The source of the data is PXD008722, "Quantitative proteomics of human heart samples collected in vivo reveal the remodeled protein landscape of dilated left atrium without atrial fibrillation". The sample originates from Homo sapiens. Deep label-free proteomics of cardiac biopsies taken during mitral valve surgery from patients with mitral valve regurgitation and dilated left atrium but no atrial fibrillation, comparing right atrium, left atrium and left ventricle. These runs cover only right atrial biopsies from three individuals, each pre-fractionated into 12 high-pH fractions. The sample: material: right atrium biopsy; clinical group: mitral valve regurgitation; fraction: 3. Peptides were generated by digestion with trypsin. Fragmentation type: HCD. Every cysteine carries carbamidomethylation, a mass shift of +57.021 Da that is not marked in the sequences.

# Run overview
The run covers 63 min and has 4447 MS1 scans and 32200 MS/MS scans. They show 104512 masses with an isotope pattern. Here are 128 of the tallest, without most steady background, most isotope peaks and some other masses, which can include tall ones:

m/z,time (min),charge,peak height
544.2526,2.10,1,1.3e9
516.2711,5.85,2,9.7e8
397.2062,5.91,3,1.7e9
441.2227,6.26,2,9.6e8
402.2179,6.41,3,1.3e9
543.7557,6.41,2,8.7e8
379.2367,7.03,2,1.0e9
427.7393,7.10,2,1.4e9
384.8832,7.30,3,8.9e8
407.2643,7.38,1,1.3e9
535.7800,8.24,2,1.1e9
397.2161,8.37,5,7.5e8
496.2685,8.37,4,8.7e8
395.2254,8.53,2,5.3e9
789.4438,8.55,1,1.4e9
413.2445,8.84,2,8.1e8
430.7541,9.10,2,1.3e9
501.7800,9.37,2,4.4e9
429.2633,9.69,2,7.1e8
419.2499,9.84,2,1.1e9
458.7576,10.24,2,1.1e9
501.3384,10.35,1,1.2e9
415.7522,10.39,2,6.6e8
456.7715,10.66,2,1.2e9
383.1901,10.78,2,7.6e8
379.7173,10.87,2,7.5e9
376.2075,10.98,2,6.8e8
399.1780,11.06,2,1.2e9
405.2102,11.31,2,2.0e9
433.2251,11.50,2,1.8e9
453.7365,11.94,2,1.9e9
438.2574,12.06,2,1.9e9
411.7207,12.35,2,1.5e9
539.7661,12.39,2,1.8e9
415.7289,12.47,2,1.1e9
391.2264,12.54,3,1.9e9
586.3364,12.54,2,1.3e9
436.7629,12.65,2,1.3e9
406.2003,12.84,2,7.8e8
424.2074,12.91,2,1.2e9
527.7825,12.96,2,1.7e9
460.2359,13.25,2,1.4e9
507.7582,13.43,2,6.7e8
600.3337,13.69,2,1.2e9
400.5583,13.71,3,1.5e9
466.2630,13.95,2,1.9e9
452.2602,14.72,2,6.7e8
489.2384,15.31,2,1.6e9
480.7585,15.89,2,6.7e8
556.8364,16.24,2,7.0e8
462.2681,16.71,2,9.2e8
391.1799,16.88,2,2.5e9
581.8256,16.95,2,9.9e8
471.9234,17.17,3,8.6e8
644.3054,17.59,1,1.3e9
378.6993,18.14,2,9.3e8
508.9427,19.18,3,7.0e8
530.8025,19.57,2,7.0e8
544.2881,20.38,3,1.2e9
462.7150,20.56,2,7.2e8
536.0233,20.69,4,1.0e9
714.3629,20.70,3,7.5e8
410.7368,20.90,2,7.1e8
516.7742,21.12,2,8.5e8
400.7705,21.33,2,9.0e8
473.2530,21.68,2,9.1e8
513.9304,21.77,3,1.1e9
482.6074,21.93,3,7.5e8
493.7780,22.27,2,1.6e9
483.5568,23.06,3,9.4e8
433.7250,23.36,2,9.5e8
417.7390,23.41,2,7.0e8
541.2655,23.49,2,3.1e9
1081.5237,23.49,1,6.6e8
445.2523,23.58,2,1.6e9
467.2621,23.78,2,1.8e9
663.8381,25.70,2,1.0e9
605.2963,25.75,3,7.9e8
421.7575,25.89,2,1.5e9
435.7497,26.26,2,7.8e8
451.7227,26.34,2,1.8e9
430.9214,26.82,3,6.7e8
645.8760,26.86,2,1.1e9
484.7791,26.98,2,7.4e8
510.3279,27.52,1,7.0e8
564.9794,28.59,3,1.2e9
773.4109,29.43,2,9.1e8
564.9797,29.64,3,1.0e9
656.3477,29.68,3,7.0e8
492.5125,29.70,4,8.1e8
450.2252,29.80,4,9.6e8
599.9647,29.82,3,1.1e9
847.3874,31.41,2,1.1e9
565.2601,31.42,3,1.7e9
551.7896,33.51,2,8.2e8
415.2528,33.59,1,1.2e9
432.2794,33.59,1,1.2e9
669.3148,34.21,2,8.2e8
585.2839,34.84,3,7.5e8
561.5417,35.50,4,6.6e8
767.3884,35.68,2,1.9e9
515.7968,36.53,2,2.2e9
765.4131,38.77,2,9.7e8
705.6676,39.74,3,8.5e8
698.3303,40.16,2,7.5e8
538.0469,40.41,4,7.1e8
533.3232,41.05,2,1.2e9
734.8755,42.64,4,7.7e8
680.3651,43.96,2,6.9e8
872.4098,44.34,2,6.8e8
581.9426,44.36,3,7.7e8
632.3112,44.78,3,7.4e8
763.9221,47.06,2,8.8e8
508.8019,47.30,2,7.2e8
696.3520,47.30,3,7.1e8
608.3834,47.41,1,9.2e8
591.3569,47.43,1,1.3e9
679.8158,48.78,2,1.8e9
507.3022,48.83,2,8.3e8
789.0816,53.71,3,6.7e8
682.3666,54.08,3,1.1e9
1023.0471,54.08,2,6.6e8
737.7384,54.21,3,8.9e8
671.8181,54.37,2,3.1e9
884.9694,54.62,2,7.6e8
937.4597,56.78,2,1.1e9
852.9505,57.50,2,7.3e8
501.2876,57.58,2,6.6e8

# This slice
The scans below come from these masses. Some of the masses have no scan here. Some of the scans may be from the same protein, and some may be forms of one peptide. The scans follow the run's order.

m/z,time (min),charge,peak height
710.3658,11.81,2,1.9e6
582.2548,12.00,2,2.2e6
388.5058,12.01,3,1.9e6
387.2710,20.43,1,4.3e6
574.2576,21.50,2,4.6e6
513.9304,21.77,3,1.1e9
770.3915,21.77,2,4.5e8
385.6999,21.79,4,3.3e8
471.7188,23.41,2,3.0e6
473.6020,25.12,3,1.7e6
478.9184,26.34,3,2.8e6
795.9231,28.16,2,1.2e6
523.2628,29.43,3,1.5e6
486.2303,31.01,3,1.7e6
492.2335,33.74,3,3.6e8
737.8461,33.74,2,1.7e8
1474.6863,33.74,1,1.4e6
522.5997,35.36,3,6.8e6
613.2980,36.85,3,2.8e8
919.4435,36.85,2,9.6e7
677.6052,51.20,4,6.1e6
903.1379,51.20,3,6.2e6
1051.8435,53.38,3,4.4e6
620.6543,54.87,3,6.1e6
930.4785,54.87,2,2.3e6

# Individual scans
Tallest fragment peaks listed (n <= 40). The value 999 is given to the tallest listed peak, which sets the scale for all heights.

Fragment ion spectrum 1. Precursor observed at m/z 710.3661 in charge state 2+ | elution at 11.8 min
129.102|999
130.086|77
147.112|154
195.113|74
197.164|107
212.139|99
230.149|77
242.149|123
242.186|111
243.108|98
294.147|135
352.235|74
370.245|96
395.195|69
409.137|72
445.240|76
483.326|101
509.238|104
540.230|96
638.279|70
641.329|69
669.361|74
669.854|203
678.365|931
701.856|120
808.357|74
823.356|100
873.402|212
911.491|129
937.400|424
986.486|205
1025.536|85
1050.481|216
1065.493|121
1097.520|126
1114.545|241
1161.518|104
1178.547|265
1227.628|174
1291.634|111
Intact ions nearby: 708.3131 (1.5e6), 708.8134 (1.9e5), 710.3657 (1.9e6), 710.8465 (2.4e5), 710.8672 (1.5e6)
Potential peptides:
- KIQINNAENTM(ox)K - 99%
Interpreted peaks: y1-H2O at 129.102, y1-NH3 at 130.086, y1 at 147.112, y2-CH4SO at 230.149, b2 at 242.186, y2 at 294.147, b3-H2O at 352.235, b3 at 370.245, y3 at 395.195, y4-CH4SO at 445.240, b4 at 483.326, y4 at 509.238, y5 at 638.279, prec-CH4SO(2+) at 678.365, prec-NH3(2+) at 701.856, y7 at 823.356, y8-CH4SO at 873.402, b8 at 911.491, y8 at 937.400, y9-CH4SO at 986.486, b9 at 1025.536, y9 at 1050.481, y10-CH4SO at 1114.545, y10-NH3 at 1161.518, y10 at 1178.547, y11-CH4SO at 1227.628, y11 at 1291.634

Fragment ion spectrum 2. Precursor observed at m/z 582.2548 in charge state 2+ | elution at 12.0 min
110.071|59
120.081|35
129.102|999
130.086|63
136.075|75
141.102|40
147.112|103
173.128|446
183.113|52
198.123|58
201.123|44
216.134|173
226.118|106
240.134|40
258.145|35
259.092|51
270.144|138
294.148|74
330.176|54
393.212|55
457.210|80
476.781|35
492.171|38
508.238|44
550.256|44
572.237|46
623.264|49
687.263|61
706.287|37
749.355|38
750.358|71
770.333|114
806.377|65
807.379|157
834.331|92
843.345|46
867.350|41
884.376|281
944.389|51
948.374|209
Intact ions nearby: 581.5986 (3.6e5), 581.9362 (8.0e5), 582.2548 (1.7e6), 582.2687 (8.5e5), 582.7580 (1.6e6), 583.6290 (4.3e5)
Potential peptides:
- SKNFDDYM(ox)K - 99%
Interpreted peaks: immonium F at 120.081, y1-H2O at 129.102, y1-NH3 at 130.086, immonium Y at 136.075, y1 at 147.112, b2-H2O at 198.123, b2 at 216.134, y2 at 294.148, b3 at 330.176, y3-CH4SO at 393.212, y3 at 457.210, NFDD internal at 492.171, y4-CH4SO at 508.238, prec-CH4SO(2+) at 550.256, y4 at 572.237, y5-CH4SO at 623.264, y5 at 687.263, y6-CH4SO at 770.333, y6 at 834.331, y7-CH4SO at 884.376, y7 at 948.374

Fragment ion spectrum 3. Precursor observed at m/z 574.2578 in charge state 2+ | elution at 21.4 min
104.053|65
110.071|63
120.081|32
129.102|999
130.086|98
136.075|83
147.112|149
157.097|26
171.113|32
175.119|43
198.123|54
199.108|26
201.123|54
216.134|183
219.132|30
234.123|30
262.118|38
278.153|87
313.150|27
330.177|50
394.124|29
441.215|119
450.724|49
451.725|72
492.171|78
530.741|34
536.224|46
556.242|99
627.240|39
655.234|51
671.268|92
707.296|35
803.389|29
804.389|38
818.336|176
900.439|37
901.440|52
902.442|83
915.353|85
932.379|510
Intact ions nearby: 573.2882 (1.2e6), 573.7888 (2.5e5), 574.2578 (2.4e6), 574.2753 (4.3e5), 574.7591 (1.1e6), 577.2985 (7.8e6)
Relative to scan 2, this peptide measures about 15.99 Da lighter. Recurring here: scan 2's b2, b3 and y1. Moved by the same mass: that scan's y2 to 278.153, y3 to 441.215, y4 to 556.242, y5 to 671.268, y6 to 818.336.
Potential peptides:
- SKNFDDYMK - 99%
Interpreted peaks: immonium M at 104.053, immonium F at 120.081, y1-H2O at 129.102, y1-NH3 at 130.086, immonium Y at 136.075, y1 at 147.112, b2-H2O at 198.123, b2-NH3 at 199.108, b2 at 216.134, NF-CO internal at 234.123, NF internal at 262.118, y2 at 278.153, b3-NH3 at 313.150, b3 at 330.177, DDY internal at 394.124, y3 at 441.215, NFDD internal at 492.171, y8(2+) at 530.741, y4 at 556.242, y5 at 671.268, b6 at 707.296, y6 at 818.336, y7-NH3 at 915.353, y7 at 932.379

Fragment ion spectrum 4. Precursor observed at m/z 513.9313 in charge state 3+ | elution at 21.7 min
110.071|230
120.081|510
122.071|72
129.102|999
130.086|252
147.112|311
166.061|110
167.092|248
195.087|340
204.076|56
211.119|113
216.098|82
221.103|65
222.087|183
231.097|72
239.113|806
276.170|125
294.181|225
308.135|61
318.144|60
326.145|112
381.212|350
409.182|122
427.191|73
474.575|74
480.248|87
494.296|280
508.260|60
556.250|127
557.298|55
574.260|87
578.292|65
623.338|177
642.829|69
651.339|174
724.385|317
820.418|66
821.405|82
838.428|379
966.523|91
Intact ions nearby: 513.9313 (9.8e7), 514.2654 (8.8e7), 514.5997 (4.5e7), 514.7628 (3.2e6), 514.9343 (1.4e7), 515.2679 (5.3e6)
Potential peptides:
- THSTFKNTEISFK - 99%
Interpreted peaks: immonium H at 110.071, immonium F at 120.081, y1-H2O at 129.102, y1-NH3 at 130.086, y1 at 147.112, a2 at 211.119, NT internal at 216.098, b2-H2O at 221.103, TE internal at 231.097, b2 at 239.113, y2-H2O at 276.170, y2 at 294.181, b3-H2O at 308.135, b3 at 326.145, y3 at 381.212, b4-H2O at 409.182, b4 at 427.191, y12(3+) at 480.248, y4 at 494.296, prec-NH3(3+) at 508.260, b5-H2O at 556.250, y9(2+) at 557.298, b5 at 574.260, y5 at 623.338, y11-NH3(2+) at 642.829, y11(2+) at 651.339, y6 at 724.385, y7-H2O at 820.418, y7-NH3 at 821.405, y7 at 838.428, y8 at 966.523

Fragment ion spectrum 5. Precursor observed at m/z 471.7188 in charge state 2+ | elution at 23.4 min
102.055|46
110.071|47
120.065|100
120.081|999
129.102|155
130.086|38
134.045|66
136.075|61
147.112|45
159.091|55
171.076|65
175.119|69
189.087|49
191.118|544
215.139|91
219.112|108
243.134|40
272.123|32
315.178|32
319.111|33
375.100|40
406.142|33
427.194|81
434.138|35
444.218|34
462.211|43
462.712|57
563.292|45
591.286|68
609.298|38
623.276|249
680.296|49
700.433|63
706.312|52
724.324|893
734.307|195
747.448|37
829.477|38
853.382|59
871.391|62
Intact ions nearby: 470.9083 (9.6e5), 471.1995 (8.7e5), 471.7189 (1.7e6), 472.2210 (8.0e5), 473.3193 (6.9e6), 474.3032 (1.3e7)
Potential peptides:
- AFTGREFD - 98%
Interpreted peaks: immonium E at 102.055, immonium F at 120.081, y1 at 134.045, a2 at 191.118, b2 at 219.112, TGR internal at 315.178, y7-H2O(2+) at 427.194, TGRE internal at 444.218, prec-H2O(2+) at 462.712, y5 at 623.276, y6-H2O at 706.312, y6 at 724.324, y7-H2O at 853.382, y7 at 871.391

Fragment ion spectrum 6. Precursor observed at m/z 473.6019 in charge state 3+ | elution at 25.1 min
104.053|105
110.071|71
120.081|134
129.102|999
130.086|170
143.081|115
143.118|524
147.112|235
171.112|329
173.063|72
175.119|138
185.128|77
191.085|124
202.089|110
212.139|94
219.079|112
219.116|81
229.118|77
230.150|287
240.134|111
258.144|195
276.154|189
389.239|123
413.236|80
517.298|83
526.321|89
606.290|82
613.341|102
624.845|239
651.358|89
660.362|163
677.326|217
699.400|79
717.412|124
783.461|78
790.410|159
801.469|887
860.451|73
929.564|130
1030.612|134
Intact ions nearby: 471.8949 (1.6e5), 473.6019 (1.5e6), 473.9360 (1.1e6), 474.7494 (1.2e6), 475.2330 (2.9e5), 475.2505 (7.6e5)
Potential peptides:
- VASMTKPTTIIEK - 99%
Interpreted peaks: immonium M at 104.053, y1-H2O at 129.102, y1-NH3 at 130.086, a2 at 143.118, y1 at 147.112, b2 at 171.112, SM-CO internal at 191.085, SM internal at 219.079, a3 at 230.150, b3-H2O at 240.134, b3 at 258.144, y2 at 276.154, y3 at 389.239, PTTI internal at 413.236, PTTII internal at 526.321, y11(2+) at 624.845, y12-H2O(2+) at 651.358, y12(2+) at 660.362, y7-H2O at 783.461, y7 at 801.469, y8 at 929.564, y9 at 1030.612

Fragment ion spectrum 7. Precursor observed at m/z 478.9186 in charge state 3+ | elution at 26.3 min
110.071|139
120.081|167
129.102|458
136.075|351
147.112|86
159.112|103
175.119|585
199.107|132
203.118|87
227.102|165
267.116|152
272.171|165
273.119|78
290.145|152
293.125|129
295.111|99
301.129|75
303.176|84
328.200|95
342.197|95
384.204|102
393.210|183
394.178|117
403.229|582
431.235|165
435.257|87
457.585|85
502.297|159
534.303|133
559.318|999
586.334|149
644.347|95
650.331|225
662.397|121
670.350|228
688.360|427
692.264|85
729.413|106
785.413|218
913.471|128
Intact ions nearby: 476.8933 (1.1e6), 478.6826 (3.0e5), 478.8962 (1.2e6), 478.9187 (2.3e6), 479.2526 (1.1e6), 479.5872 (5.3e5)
Potential peptides:
- M(ox)FVKGAPEGVIDR - 99%
Interpreted peaks: immonium F at 120.081, y1 at 175.119, PE-CO internal at 199.107, PE internal at 227.102, a2 at 267.116, y2-NH3 at 273.119, y2 at 290.145, b2 at 295.111, y7-H2O(2+) at 384.204, y7(2+) at 393.210, b3 at 394.178, y3 at 403.229, prec-CH4SO(3+) at 457.585, y4 at 502.297, y5 at 559.318, b6-CH4SO at 586.334, b6 at 650.331, y6-H2O at 670.350, y6 at 688.360, y7 at 785.413, y9 at 913.471

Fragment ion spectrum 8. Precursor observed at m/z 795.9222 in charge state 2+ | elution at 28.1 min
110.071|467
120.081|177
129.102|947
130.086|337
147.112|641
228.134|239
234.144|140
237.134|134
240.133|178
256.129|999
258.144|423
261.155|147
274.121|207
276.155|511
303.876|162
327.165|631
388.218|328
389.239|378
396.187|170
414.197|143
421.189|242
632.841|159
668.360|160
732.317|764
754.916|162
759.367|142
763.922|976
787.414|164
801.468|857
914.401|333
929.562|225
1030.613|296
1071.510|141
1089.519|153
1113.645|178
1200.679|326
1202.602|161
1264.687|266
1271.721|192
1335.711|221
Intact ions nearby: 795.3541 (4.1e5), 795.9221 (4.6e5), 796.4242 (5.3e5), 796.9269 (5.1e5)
Against scan 6, this peptide measures about 172.05 Da heavier. Shared peaks include that scan's y1, y2, y3, y7, y8 and y9.
Potential peptides:
- (fo)-QVASM(ox)TKPTTIIEK - 90%
Interpreted peaks: y1-H2O at 129.102, y1-NH3 at 130.086, y1 at 147.112, a2 at 228.134, b2 at 256.129, y2-H2O at 258.144, y2 at 276.155, b3 at 327.165, y3 at 389.239, b4-H2O at 396.187, b4 at 414.197, y11(2+) at 632.841, y12(2+) at 668.360, prec-CH4SO(2+) at 763.922, prec-NH3(2+) at 787.414, y7 at 801.468, y8 at 929.562, y9 at 1030.613, b10-H2O at 1071.510, b10 at 1089.519, y10-CH4SO at 1113.645, y11-CH4SO at 1200.679, b11 at 1202.602, y11 at 1264.687, y12-CH4SO at 1271.721, y12 at 1335.711

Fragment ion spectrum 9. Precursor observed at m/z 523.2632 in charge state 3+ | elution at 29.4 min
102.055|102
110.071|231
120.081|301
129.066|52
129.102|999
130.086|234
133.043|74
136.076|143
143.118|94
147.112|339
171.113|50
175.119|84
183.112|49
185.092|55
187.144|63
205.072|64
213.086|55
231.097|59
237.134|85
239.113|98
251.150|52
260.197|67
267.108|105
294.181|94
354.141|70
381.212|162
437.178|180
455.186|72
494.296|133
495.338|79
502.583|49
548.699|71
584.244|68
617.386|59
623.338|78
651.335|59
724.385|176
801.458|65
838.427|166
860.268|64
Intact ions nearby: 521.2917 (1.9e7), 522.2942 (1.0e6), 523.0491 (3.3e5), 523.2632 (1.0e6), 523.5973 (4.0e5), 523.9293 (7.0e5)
Compared with scan 4, this peptide measures about 28.00 Da heavier. Recurring here: that scan's y1, y2, y3, y4, y5, y6, y7 and y11(2+). Shifted by that mass: that scan's b2 to 267.108, b3 to 354.141, b4 to 455.186.
Potential peptides:
- (fo)-THSTFKNTEISFK - 80%
- T(fo)HSTFKNTEISFK - 5%
These differ only in where the modification sits.
Interpreted peaks for the leading candidate: a1 at 102.055, immonium H at 110.071, immonium F at 120.081, y1-H2O at 129.102, y1-NH3 at 130.086, y1 at 147.112, TE-H2O internal at 213.086, TE internal at 231.097, a2 at 239.113, b2 at 267.108, y2 at 294.181, b3 at 354.141, y3 at 381.212, b4-H2O at 437.178, b4 at 455.186, y4 at 494.296, b5-H2O at 584.244, y5 at 623.338, y11(2+) at 651.335, y6 at 724.385, y7 at 838.427

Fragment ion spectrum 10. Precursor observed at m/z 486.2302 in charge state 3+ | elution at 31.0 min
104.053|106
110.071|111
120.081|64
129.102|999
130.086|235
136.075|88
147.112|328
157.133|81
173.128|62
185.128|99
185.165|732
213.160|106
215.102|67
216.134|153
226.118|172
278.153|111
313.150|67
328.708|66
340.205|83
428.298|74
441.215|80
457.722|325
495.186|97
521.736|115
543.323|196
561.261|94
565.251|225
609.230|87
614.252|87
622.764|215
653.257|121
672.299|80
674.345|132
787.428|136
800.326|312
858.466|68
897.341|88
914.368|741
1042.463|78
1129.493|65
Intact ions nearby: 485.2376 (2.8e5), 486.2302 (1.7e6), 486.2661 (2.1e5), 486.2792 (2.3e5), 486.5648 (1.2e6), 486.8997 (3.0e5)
Potential peptides:
- LVDSKNFD(-h2o)DYMK - 45%
- LVDSKNFDD(-h2o)YMK - 45%
These differ only in where the modification sits.
Interpreted peaks for the leading candidate: immonium M at 104.053, immonium F at 120.081, y1-H2O at 129.102, y1-NH3 at 130.086, immonium Y at 136.075, y1 at 147.112, a2 at 185.165, b2 at 213.160, VD internal at 215.102, SK internal at 216.134, y2 at 278.153, y3 at 441.215, y8(2+) at 521.736, y9(2+) at 565.251, y10-NH3(2+) at 614.252, y10(2+) at 622.764, y5 at 653.257, y11(2+) at 672.299, y6 at 800.326, y7-NH3 at 897.341, y7 at 914.368, y8 at 1042.463, y9 at 1129.493

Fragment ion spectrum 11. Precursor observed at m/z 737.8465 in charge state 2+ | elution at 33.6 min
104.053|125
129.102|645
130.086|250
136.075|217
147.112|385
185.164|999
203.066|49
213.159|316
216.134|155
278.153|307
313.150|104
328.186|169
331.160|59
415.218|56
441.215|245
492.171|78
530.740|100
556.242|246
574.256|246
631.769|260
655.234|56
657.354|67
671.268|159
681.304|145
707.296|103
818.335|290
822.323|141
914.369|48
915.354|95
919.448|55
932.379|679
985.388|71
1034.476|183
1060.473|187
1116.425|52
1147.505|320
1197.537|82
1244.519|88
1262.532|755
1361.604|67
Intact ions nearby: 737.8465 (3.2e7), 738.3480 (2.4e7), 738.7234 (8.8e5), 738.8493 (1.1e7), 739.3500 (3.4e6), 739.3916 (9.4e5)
Compared with scan 3, this peptide measures about 327.18 Da heavier. Recurring here: that scan's y1, y2, y3, y4, y5, y6, y7 and y8(2+). Moved by the same mass: scan 3's b3 to 657.354 (b6 here), b6 to 1034.476 (b9 here).
Potential peptides:
- LVDSKNFDDYMK - 99%
Interpreted peaks: immonium M at 104.053, y1-H2O at 129.102, y1-NH3 at 130.086, immonium Y at 136.075, y1 at 147.112, a2 at 185.164, DS internal at 203.066, b2 at 213.159, SK internal at 216.134, y2 at 278.153, DSK-H2O internal at 313.150, b3 at 328.186, DSK internal at 331.160, b4 at 415.218, y3 at 441.215, NFDD internal at 492.171, y8(2+) at 530.740, y4 at 556.242, y9(2+) at 574.256, y10(2+) at 631.769, b6 at 657.354, y5 at 671.268, y11(2+) at 681.304, y6 at 818.335, y7-H2O at 914.369, y7-NH3 at 915.354, b8 at 919.448, y7 at 932.379, b9 at 1034.476, y8 at 1060.473, y9 at 1147.505, b10 at 1197.537, y10-H2O at 1244.519, y10 at 1262.532, y11 at 1361.604

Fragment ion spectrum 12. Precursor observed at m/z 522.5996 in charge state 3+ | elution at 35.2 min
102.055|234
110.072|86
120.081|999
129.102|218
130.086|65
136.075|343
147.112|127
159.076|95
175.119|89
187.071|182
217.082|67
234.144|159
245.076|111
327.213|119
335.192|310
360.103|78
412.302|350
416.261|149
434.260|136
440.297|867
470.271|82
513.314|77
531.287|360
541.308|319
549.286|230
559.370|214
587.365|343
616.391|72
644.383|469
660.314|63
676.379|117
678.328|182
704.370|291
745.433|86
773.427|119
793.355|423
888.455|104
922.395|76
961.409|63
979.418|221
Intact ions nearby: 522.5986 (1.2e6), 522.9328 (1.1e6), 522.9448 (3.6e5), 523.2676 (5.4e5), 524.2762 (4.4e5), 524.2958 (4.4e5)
Potential peptides:
- RIGIFGQ(deam)DEDVTSK - 99%
Interpreted peaks: immonium E at 102.055, immonium F at 120.081, y1-H2O at 129.102, y1-NH3 at 130.086, y1 at 147.112, GQ(deam)-CO internal at 159.076, GQ(deam) internal at 187.071, Q(deam)D-CO internal at 217.082, y2 at 234.144, Q(deam)D internal at 245.076, b3 at 327.213, y3 at 335.192, DED internal at 360.103, a4 at 412.302, y4 at 434.260, b4 at 440.297, y5 at 549.286, a5 at 559.370, b5 at 587.365, a6 at 616.391, b6 at 644.383, y6-H2O at 660.314, y6 at 678.328, a7 at 745.433, b7 at 773.427, y7 at 793.355, b8 at 888.455, y8 at 922.395, y9-H2O at 961.409, y9 at 979.418

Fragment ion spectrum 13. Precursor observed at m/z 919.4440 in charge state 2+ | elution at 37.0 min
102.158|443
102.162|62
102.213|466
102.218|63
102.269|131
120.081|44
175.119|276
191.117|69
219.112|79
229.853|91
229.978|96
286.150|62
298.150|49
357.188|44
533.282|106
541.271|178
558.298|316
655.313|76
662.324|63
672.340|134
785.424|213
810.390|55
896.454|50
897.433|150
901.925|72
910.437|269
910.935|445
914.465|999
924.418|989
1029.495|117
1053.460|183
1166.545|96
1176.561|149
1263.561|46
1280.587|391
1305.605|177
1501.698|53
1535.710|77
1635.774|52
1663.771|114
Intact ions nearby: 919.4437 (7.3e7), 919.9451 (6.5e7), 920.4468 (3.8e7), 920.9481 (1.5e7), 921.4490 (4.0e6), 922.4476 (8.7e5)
Potential peptides:
- AFTGREFDELNPSAQR - 99%
Interpreted peaks: immonium F at 120.081, y1 at 175.119, a2 at 191.117, b2 at 219.112, y2-NH3 at 286.150, y3-NH3 at 357.188, b5 at 533.282, y5-NH3 at 541.271, y5 at 558.298, y6-NH3 at 655.313, b6 at 662.324, y6 at 672.340, y7 at 785.424, y14(2+) at 810.390, y8-H2O at 896.454, y8-NH3 at 897.433, prec-H2O(2+) at 910.437, prec-NH3(2+) at 910.935, y8 at 914.465, b8 at 924.418, y9 at 1029.495, b9 at 1053.460, b10 at 1166.545, y10 at 1176.561, b11-NH3 at 1263.561, b11 at 1280.587, y11 at 1305.605, y13-NH3 at 1501.698, b14 at 1535.710, a15 at 1635.774, b15 at 1663.771

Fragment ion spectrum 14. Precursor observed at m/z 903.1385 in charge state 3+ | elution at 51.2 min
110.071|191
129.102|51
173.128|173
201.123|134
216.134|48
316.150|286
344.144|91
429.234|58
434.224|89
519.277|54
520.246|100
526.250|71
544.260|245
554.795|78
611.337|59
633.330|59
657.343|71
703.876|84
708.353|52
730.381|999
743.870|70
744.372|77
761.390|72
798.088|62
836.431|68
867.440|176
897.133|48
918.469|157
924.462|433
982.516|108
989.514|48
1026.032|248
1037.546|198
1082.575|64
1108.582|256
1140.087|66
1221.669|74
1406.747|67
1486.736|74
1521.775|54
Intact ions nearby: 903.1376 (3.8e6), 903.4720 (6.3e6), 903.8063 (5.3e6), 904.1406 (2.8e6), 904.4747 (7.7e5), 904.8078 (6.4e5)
Potential peptides:
- SLDLDISKTNVN(deam)GGAIALGHPLGGSGSR - 99%
Interpreted peaks: immonium H at 110.071, a2 at 173.128, b2 at 201.123, SK internal at 216.134, b3 at 316.150, DLD internal at 344.144, b4 at 429.234, y9(2+) at 434.224, y11(2+) at 519.277, y6 at 520.246, b5-H2O at 526.250, b5 at 544.260, y12(2+) at 554.795, y13(2+) at 611.337, y7 at 633.330, b6 at 657.343, y16(2+) at 703.876, b14(2+) at 708.353, y8 at 730.381, b15(2+) at 743.870, b7 at 744.372, y17(2+) at 761.390, y25(3+) at 798.088, y26(3+) at 836.431, y9 at 867.440, prec-H2O(3+) at 897.133, y20(2+) at 918.469, y10 at 924.462, y21(2+) at 982.516, b20(2+) at 989.514, y22(2+) at 1026.032, y11 at 1037.546, y23(2+) at 1082.575, y12 at 1108.582, y24(2+) at 1140.087, y13 at 1221.669, y16 at 1406.747, b15 at 1486.736, y17 at 1521.775

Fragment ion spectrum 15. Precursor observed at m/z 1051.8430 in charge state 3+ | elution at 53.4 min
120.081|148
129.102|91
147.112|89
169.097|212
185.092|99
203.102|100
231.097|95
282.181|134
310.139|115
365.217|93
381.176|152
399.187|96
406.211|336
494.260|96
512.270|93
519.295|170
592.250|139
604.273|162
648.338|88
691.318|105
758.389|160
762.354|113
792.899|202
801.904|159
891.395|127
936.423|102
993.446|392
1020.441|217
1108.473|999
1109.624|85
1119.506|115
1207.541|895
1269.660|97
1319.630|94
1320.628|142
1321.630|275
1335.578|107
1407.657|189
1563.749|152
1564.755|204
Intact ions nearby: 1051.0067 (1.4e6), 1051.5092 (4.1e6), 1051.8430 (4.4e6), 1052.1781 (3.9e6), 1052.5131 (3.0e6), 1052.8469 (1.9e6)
Potential peptides:
- ETPALTINRLCGSGFQSIVN(deam)GCQEICVK via the M+1 peak - 90%
Interpreted peaks: immonium F at 120.081, y1-H2O at 129.102, y1 at 147.112, PA internal at 169.097, a2 at 203.102, b2 at 231.097, PAL internal at 282.181, b3-H2O at 310.139, b4-H2O at 381.176, b4 at 399.187, y3 at 406.211, b5-H2O at 494.260, b5 at 512.270, y4 at 519.295, y10(2+) at 604.273, y5 at 648.338, y6-H2O at 758.389, y7 at 936.423, y8 at 993.446, y9 at 1108.473, b10 at 1109.624, y10 at 1207.541, b11 at 1269.660, y11 at 1320.628, y11 iso1 at 1321.630, y12 at 1407.657

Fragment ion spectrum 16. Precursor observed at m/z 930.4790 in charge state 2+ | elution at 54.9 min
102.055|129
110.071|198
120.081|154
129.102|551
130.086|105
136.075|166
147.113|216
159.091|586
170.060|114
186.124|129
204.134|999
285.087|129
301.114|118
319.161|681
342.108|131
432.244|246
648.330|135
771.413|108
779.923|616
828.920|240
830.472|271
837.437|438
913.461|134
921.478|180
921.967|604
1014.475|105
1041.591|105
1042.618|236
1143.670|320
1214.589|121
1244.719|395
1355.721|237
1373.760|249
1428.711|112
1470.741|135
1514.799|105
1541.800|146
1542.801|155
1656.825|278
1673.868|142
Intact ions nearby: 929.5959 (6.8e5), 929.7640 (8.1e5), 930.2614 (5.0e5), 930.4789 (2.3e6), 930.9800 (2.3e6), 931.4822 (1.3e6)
Potential peptides:
- WDGQETTLVRELIDGK - 99%
Interpreted peaks: immonium E at 102.055, y1-H2O at 129.102, y1-NH3 at 130.086, y1 at 147.113, immonium W at 159.091, y2-H2O at 186.124, y2 at 204.134, DGQ internal at 301.114, y3 at 319.161, y4 at 432.244, y14(2+) at 779.923, b14(2+) at 828.920, y7 at 830.472, y15(2+) at 837.437, prec-H2O(2+) at 921.478, prec-NH3(2+) at 921.967, y9 at 1042.618, y10 at 1143.670, y11 at 1244.719, y12 at 1373.760, b12 at 1428.711, b13 at 1541.800, b13 iso1 at 1542.801, b14 at 1656.825, y15 at 1673.868

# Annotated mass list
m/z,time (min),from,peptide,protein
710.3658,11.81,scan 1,KIQINNAENTM(ox)K,LAMA4
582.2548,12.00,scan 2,SKNFDDYM(ox)K,FABP3
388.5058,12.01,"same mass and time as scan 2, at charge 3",SKNFDDYM(ox)K,FABP3
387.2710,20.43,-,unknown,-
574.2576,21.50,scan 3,SKNFDDYMK,FABP3
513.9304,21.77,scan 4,THSTFKNTEISFK,FABP3
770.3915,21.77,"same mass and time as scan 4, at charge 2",THSTFKNTEISFK,FABP3
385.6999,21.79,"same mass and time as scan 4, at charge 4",THSTFKNTEISFK,FABP3
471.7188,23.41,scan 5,AFTGREFD,ATP2A2
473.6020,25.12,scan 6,VASMTKPTTIIEK,FABP3
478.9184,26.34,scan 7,M(ox)FVKGAPEGVIDR,ATP2A2 (or a close relative)
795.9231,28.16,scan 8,(fo)-QVASM(ox)TKPTTIIEK,FABP3
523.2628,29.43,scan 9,(fo)-THSTFKNTEISFK (site uncertain),FABP3
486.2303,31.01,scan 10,LVDSKNFD(-h2o)DYMK (site uncertain),FABP3
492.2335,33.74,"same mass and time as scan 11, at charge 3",LVDSKNFDDYMK,FABP3
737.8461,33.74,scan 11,LVDSKNFDDYMK,FABP3
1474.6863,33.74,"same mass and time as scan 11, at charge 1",LVDSKNFDDYMK,FABP3
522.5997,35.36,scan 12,RIGIFGQ(deam)DEDVTSK,ATP2A2
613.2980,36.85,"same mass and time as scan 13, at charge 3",AFTGREFDELNPSAQR,ATP2A2
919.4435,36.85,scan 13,AFTGREFDELNPSAQR,ATP2A2
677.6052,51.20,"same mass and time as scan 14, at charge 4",SLDLDISKTNVN(deam)GGAIALGHPLGGSGSR,ACAA2
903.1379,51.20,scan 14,SLDLDISKTNVN(deam)GGAIALGHPLGGSGSR,ACAA2
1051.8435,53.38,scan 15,ETPALTINRLCGSGFQSIVN(deam)GCQEICVK via the M+1 peak,ACAA2
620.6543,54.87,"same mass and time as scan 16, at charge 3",WDGQETTLVRELIDGK,FABP3
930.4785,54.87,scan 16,WDGQETTLVRELIDGK,FABP3

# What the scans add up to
- Scans 2, 3, 4, 6, 8, 9, 10, 11 and 16: 6 peptides of Fatty acid-binding protein, heart (FABP3, P05413). These scans cover residues 11-22, 32-45, 54-66 and 98-113 of its 133 residues.
- Scans 5, 7, 12 and 13: 4 peptides of Sarcoplasmic/endoplasmic reticulum calcium ATPase 2 (ATP2A2, P16615). These scans cover residues 511-523 and 637-666 of its 1042 residues. 1 of the peptides could also come from a close relative.
- Scans 14 and 15: 2 peptides of 3-ketoacyl-CoA thiolase, mitochondrial (ACAA2, P42765). These scans cover residues 82-109 and 333-360 of its 397 residues.